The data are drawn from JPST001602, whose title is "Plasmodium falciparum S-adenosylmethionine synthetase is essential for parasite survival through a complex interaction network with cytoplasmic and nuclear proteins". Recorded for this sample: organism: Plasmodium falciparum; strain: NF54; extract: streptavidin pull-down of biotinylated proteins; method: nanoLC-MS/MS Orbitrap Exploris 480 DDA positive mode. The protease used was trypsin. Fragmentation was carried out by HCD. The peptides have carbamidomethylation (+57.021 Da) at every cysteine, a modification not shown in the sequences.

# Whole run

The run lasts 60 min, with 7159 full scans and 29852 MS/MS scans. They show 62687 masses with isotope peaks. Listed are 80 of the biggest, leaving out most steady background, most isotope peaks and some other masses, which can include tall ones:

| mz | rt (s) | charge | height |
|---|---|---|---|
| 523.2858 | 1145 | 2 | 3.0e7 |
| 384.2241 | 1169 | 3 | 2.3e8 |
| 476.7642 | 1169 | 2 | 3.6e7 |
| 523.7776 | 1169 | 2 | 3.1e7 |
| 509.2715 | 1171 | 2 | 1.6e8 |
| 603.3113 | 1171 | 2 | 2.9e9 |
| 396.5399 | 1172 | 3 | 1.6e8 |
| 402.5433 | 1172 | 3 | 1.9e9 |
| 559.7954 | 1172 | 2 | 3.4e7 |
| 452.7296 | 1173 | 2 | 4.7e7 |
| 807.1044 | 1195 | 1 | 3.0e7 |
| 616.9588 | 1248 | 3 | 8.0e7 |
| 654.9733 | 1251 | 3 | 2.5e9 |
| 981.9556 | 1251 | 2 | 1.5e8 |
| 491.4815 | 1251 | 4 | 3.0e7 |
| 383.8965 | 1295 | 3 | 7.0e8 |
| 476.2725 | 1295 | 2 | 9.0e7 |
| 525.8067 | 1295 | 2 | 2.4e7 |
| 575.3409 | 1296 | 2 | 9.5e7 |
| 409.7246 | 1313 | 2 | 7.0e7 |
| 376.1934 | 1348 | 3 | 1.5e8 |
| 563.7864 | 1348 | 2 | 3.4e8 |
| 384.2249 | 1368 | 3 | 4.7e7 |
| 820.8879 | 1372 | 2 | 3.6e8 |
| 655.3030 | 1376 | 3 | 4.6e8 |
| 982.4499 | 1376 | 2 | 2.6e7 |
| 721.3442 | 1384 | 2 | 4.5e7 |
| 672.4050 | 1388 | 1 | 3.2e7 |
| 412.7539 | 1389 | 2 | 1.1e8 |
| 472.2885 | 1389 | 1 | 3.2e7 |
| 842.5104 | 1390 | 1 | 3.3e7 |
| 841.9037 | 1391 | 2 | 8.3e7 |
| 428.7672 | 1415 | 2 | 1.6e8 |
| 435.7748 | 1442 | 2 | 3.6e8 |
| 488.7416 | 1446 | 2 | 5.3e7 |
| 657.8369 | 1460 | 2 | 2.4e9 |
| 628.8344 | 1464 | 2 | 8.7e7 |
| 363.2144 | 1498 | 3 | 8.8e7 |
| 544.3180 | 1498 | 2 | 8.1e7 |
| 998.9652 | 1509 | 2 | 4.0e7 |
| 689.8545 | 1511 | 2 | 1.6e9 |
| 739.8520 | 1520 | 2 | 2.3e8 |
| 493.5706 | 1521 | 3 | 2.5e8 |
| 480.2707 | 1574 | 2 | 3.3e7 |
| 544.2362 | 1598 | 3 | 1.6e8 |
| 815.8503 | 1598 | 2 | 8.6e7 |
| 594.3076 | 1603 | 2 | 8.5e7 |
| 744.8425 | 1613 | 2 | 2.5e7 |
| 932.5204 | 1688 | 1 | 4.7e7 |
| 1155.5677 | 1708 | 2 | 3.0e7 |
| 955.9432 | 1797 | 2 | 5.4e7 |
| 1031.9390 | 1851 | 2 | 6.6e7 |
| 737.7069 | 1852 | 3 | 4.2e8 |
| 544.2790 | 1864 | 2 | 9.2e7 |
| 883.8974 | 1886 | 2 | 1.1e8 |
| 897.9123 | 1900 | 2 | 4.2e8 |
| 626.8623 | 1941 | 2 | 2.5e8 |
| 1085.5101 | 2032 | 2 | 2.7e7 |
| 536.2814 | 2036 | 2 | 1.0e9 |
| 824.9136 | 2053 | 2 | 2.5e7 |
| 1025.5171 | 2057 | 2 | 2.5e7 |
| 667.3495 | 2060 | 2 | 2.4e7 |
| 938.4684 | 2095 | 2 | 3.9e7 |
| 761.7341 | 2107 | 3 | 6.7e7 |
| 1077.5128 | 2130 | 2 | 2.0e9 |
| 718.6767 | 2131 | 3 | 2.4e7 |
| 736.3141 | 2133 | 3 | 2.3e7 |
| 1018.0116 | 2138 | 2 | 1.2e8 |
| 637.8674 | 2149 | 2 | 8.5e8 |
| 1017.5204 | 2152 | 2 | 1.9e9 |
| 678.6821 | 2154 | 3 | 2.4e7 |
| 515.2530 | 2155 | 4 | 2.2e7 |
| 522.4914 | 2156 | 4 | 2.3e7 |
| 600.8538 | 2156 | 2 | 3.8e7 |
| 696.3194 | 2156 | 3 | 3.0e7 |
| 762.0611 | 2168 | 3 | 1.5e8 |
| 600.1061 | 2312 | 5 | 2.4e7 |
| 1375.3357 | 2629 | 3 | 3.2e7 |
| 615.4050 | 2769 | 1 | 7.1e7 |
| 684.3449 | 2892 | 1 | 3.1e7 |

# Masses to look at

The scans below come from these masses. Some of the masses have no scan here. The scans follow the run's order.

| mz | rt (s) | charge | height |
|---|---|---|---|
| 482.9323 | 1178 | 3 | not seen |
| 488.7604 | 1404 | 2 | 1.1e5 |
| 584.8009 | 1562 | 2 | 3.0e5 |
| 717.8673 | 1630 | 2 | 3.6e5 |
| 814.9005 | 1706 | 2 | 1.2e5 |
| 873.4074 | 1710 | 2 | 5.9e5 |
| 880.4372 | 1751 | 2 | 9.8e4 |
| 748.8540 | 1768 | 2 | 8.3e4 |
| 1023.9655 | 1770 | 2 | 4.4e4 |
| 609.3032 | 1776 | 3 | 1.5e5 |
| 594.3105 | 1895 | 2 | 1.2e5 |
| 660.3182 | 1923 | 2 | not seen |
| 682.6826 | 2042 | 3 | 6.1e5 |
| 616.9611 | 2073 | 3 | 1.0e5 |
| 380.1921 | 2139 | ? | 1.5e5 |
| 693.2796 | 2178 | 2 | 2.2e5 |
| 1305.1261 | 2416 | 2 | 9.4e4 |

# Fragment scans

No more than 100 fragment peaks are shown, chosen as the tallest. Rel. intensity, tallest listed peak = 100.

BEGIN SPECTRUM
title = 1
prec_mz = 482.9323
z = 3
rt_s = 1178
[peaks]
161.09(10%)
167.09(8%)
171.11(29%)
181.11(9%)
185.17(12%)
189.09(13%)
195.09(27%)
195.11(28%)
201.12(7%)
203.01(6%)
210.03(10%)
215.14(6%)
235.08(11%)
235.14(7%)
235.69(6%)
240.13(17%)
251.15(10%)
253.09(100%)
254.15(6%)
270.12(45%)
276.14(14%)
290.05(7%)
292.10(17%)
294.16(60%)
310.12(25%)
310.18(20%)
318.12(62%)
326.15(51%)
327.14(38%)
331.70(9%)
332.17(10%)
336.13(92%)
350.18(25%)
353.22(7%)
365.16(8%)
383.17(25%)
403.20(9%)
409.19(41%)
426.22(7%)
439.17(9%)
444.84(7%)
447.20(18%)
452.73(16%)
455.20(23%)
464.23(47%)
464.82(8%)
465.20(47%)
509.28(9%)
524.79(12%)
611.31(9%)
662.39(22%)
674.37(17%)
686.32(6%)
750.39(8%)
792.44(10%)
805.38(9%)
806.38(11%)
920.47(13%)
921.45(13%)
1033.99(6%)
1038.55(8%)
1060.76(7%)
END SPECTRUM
ID: VAVEKEEPGVVYK
Certainty: fairly confident, 90%
Fragment ions: y(2) at 310.18, y(6) at 662.39, y(6)^2+ at 331.70, y(8) at 920.47, y(9)^2+ at 524.79, b(2) at 171.11, b(10) at 1038.55

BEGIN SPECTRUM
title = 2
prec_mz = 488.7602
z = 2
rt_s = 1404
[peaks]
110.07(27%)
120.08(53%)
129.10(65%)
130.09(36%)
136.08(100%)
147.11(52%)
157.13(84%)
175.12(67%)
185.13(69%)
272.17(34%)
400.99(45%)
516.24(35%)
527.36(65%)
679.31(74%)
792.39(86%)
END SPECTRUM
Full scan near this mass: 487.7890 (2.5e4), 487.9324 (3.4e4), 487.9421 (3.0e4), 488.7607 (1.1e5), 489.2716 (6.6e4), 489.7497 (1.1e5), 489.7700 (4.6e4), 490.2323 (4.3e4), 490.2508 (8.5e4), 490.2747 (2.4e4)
ID: ALLYDEPR
Certainty: confident, 99%
Fragment ions: y(1) at 175.12, y(2) at 272.17, y(4) at 516.24, y(5) at 679.31, y(6) at 792.39, b(2) at 185.13, a(2) at 157.13, imm(Y) at 136.08

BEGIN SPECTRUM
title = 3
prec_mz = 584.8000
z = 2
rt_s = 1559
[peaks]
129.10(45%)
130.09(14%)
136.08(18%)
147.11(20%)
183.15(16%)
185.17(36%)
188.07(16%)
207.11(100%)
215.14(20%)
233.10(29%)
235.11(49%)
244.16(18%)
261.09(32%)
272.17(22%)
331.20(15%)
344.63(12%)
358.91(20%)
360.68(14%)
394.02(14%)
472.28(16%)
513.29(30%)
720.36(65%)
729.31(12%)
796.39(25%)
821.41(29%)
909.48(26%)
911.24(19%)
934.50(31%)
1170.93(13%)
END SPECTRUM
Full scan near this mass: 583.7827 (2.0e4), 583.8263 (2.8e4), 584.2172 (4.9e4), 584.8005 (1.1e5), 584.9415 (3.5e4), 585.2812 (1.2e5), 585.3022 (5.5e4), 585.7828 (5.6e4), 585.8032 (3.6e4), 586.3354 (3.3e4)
ID: SFITPEYSPK
Certainty: confident, 99%
Fragment ions: y(1) at 147.11, y(2) at 244.16, y(3) at 331.20, y(6) at 720.36, y(6)^2+ at 360.68, y(7) at 821.41, y(8) at 934.50, b(2) at 235.11, y(1)-18 at 129.10, y(1)-17 at 130.09, a(2) at 207.11, internal IT at 215.14, imm(Y) at 136.08

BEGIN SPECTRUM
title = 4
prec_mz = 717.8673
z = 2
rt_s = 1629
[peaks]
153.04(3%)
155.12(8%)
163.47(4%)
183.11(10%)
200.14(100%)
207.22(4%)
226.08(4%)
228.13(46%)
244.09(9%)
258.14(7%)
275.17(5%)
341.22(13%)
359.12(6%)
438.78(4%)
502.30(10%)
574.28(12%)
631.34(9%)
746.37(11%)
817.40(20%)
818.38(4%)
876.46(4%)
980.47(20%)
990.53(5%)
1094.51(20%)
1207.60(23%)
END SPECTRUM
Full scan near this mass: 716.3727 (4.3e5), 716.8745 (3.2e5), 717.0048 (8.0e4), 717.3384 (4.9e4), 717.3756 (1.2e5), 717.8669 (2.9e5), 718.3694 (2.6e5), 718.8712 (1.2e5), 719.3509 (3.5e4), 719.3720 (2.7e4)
ID: NILNYADENIQK
Certainty: confident, 99%
Fragment ions: y(2) at 275.17, y(4) at 502.30, y(5) at 631.34, y(6) at 746.37, y(7) at 817.40, y(8) at 980.47, y(9) at 1094.51, y(10) at 1207.60, b(2) at 228.13, b(3) at 341.22, y(2)-17 at 258.14, a(2) at 200.14, internal EN-18 at 226.08, internal EN at 244.09

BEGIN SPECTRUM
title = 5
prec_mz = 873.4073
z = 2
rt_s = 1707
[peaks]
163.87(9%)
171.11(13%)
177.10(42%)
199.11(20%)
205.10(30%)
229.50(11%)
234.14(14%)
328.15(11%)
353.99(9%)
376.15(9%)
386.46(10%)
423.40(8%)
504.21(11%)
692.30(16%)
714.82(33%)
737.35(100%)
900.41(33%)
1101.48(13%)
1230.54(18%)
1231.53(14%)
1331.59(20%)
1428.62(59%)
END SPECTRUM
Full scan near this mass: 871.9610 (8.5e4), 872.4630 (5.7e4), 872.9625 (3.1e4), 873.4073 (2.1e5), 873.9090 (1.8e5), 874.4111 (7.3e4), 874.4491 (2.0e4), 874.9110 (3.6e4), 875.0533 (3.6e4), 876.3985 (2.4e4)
ID: GFLPTESNYPYDQSK
Certainty: confident, 99%
Fragment ions: y(2) at 234.14, y(6) at 737.35, y(7) at 900.41, y(9) at 1101.48, y(10) at 1230.54, y(11) at 1331.59, y(12) at 1428.62, y(12)^2+ at 714.82, b(2) at 205.10, a(2) at 177.10, internal PT-28 at 171.11, internal PT at 199.11, internal PTE at 328.15, internal PYD at 376.15, internal PYDQ at 504.21

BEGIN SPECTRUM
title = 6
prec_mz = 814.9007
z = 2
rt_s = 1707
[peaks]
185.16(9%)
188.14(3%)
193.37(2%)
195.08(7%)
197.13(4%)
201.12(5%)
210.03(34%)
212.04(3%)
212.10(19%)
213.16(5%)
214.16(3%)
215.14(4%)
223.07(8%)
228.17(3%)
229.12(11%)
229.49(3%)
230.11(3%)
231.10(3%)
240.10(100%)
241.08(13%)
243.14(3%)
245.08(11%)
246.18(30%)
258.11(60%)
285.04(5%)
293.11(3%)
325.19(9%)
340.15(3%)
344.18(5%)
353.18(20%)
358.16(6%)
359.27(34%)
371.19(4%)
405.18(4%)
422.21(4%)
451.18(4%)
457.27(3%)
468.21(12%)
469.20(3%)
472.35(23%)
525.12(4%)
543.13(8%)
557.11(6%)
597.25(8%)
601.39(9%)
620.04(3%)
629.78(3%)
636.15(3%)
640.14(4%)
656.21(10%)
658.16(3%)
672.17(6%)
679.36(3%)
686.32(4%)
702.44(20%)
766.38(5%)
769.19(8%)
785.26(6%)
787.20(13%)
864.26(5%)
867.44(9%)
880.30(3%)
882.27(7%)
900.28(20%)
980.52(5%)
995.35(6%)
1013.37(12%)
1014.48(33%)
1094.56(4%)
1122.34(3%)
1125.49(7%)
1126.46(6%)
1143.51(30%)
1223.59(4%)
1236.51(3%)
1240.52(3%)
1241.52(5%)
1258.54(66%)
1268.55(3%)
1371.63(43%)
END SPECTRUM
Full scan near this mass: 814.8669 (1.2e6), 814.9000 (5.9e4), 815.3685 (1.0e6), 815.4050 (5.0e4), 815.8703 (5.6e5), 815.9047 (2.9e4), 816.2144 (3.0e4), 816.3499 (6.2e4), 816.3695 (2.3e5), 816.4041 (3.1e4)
ID: EIYENITSLNYNR
Certainty: fairly confident, 90%
Fragment ions: y(5) at 679.36, y(6) at 766.38, y(7) at 867.44, y(8) at 980.52, y(9) at 1094.56, b(2) at 243.14, a(2) at 215.14

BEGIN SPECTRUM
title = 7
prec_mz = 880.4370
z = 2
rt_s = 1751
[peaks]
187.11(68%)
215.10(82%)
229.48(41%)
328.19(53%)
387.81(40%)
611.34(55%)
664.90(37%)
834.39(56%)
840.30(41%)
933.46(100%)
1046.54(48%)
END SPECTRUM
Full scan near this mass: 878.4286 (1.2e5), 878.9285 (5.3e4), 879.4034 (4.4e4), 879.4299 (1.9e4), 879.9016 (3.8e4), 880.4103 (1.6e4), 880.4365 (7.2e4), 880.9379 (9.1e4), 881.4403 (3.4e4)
ID: DVIEQEIVSEEVNEK
Certainty: fairly confident, 90%
Fragment ions: y(7) at 834.39, y(9) at 1046.54, b(2) at 215.10, b(3) at 328.19, a(2) at 187.11

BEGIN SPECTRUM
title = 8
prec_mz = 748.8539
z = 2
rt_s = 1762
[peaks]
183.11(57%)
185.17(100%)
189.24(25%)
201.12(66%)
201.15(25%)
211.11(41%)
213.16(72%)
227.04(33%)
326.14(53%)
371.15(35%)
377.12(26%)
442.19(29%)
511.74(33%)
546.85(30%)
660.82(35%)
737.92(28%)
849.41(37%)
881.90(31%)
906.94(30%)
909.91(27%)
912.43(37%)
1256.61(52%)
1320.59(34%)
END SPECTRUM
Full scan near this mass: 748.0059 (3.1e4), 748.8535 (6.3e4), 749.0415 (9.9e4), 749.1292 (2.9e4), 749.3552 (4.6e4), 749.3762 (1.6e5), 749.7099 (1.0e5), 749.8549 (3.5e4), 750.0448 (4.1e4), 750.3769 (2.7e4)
ID: none found

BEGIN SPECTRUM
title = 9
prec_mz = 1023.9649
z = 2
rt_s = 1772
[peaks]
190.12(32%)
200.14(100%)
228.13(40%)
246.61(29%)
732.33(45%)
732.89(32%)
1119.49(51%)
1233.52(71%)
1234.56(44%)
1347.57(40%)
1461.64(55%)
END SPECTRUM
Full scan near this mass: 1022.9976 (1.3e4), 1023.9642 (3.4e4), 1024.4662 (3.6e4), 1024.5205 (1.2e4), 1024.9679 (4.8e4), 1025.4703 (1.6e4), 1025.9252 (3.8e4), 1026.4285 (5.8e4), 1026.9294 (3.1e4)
ID: NIETQDLNLNCPCWNR
Certainty: fairly confident, 90%
Fragment ions: y(5) at 732.33, y(8) at 1119.49, y(9) at 1233.52, y(11) at 1461.64, b(2) at 228.13, a(2) at 200.14

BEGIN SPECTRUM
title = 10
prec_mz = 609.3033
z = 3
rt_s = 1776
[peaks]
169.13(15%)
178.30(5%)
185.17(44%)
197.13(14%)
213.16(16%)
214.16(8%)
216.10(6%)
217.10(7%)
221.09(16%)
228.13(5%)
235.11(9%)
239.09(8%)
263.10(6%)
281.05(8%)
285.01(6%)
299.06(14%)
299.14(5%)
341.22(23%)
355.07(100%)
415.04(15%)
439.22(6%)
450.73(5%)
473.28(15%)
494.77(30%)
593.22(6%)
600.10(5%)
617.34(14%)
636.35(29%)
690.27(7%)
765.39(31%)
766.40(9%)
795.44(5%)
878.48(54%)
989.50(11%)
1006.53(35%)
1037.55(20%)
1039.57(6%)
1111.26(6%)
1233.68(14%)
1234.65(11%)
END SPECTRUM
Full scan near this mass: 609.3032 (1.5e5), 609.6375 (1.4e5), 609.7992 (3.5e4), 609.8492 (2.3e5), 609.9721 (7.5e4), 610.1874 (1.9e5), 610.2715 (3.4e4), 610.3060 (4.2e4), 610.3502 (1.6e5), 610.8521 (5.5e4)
ID: FDDTNPVLEDIKYEK
Certainty: fairly confident, 90%
Fragment ions: y(3) at 439.22, y(6) at 795.44, y(8) at 1037.55, y(10) at 1233.68, y(10)^2+ at 617.34, b(2) at 263.10, b(5) at 593.22, b(6) at 690.27, a(2) at 235.11
Probably co-isolated: LVQIEYALNR (2+, m/z 609.85): b(2) at 213.16, b(3) at 341.22, y(4) at 473.28, y(5) at 636.35, y(7) at 878.48

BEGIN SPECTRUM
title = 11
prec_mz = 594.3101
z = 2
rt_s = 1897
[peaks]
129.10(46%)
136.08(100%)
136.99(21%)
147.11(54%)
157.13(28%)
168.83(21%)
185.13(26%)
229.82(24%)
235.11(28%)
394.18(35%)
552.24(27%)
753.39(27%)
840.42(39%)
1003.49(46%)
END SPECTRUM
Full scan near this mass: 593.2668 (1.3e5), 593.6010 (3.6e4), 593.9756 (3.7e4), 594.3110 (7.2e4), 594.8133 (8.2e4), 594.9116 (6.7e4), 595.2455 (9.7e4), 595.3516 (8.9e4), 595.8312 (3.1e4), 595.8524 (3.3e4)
ID: LAYSFVLSCK
Certainty: confident, 99%
Fragment ions: y(1) at 147.11, y(3) at 394.18, y(6) at 753.39, y(7) at 840.42, y(8) at 1003.49, b(2) at 185.13, y(1)-18 at 129.10, a(2) at 157.13, internal AY at 235.11, imm(Y) at 136.08

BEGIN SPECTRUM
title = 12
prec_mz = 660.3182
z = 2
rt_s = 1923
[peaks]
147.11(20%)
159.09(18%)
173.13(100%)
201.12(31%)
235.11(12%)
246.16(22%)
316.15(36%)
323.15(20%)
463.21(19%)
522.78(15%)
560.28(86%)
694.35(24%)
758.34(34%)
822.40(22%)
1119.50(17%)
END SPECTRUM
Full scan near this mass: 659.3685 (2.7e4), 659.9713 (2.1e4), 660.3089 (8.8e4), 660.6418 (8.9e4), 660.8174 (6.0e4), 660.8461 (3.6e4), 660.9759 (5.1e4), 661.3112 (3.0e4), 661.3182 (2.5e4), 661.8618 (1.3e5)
ID: SIDFVFEM(+15.99)TSK
Certainty: confident, 99%
Fragment ions: y(1) at 147.11, y(6) at 758.34, y(9) at 1119.50, b(2) at 201.12, b(3) at 316.15, y(6)-64 at 694.35, a(2) at 173.13

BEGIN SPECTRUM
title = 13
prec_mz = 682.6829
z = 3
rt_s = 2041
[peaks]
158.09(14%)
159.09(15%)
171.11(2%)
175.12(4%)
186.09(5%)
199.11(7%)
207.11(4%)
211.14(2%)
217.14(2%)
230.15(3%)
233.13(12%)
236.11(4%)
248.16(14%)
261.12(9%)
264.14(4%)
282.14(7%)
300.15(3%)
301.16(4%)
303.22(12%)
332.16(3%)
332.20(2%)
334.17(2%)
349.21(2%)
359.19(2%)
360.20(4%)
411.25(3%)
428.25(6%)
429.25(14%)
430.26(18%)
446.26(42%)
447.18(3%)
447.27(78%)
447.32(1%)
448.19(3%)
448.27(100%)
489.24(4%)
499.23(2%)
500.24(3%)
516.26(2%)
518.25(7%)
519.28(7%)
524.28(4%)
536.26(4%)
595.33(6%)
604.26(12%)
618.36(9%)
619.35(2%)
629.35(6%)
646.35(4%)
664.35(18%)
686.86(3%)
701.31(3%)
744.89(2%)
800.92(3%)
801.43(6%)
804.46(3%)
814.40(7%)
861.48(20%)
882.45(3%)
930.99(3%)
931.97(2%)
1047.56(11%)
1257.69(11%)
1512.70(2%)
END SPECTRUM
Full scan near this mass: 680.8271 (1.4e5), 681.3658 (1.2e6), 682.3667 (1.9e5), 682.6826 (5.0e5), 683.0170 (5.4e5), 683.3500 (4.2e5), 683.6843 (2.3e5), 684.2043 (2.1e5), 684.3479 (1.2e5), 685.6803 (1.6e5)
ID: NAPYIDDPLWGSVVTDKR
Certainty: confident, 99%
Fragment ions: y(1) at 175.12, y(2) at 303.22, y(4) at 519.28, y(5) at 618.36, y(7) at 804.46, y(8) at 861.48, y(9) at 1047.56, y(9)^2+ at 524.28, y(11) at 1257.69, y(11)^2+ at 629.35, y(12)^2+ at 686.86, y(14)^2+ at 800.92, y(15)^2+ at 882.45, y(16)^2+ at 930.99, b(2) at 186.09, a(2) at 158.09, internal APY at 332.16, internal PYID at 489.24, internal PYIDD at 604.26, imm(W) at 159.09

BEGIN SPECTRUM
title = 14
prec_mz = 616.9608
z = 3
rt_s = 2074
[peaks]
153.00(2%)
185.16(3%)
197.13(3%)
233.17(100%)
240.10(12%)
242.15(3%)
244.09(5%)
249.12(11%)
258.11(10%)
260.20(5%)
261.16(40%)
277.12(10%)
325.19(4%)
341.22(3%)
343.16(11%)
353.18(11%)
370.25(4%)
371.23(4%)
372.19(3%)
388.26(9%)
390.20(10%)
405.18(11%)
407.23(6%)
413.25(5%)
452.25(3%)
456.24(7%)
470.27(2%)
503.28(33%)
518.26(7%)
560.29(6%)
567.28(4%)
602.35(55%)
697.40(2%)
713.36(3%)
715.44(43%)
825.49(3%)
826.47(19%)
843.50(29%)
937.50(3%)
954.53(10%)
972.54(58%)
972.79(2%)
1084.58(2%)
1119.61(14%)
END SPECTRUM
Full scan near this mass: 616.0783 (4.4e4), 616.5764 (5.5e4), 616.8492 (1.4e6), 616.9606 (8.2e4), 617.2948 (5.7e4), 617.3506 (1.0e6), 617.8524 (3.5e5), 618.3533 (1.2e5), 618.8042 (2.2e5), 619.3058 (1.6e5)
ID: no reliable match
Several fragments fit a peptide of similar m/z: LFEQIVDQIK (2+, m/z 616.85): y(2) at 260.20, b(2) at 261.16, y(3) at 388.26, b(3) at 390.20, y(4) at 503.28, b(4) at 518.26, y(5) at 602.35, y(6) at 715.44, y(7) at 843.50, y(8) at 972.54, y(9) at 1119.61

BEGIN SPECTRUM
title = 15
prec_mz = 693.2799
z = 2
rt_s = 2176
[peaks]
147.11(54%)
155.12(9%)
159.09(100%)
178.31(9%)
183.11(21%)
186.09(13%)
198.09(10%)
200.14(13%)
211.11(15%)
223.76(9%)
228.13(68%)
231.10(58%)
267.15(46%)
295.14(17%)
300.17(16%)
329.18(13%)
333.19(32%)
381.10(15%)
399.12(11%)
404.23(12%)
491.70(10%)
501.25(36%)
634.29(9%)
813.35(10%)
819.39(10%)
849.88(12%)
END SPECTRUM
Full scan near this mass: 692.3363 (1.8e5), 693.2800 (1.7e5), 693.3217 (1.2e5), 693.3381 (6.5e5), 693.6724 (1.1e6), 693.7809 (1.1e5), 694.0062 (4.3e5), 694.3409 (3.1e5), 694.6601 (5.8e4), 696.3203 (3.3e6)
ID: unidentified

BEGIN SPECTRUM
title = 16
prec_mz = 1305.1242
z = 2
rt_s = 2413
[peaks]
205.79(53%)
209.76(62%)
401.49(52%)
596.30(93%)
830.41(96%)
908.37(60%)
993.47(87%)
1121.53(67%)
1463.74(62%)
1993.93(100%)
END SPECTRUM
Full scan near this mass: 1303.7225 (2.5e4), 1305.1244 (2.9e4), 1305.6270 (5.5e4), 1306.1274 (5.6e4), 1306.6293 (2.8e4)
ID: FGGLLEGNMDINNLQYSFGGAYTK
Certainty: tentative, 60%
Fragment ions: y(6) at 596.30, y(8) at 830.41, y(9) at 993.47, y(10) at 1121.53

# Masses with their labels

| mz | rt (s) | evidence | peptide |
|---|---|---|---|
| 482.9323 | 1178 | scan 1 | VAVEKEEPGVVYK |
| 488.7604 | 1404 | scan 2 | ALLYDEPR |
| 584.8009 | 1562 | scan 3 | SFITPEYSPK |
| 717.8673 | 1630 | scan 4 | NILNYADENIQK |
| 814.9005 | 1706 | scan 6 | EIYENITSLNYNR |
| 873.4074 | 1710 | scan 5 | GFLPTESNYPYDQSK |
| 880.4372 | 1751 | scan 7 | DVIEQEIVSEEVNEK |
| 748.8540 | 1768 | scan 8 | unlabelled |
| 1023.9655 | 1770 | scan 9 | NIETQDLNLNCPCWNR |
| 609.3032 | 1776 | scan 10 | FDDTNPVLEDIKYEK |
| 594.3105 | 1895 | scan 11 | LAYSFVLSCK |
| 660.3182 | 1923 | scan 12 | SIDFVFEM(+15.99)TSK |
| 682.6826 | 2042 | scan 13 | NAPYIDDPLWGSVVTDKR |
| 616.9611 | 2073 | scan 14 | unlabelled |
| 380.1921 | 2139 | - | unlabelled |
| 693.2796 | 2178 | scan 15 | unlabelled |
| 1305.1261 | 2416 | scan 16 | FGGLLEGNMDINNLQYSFGGAYTK (uncertain) |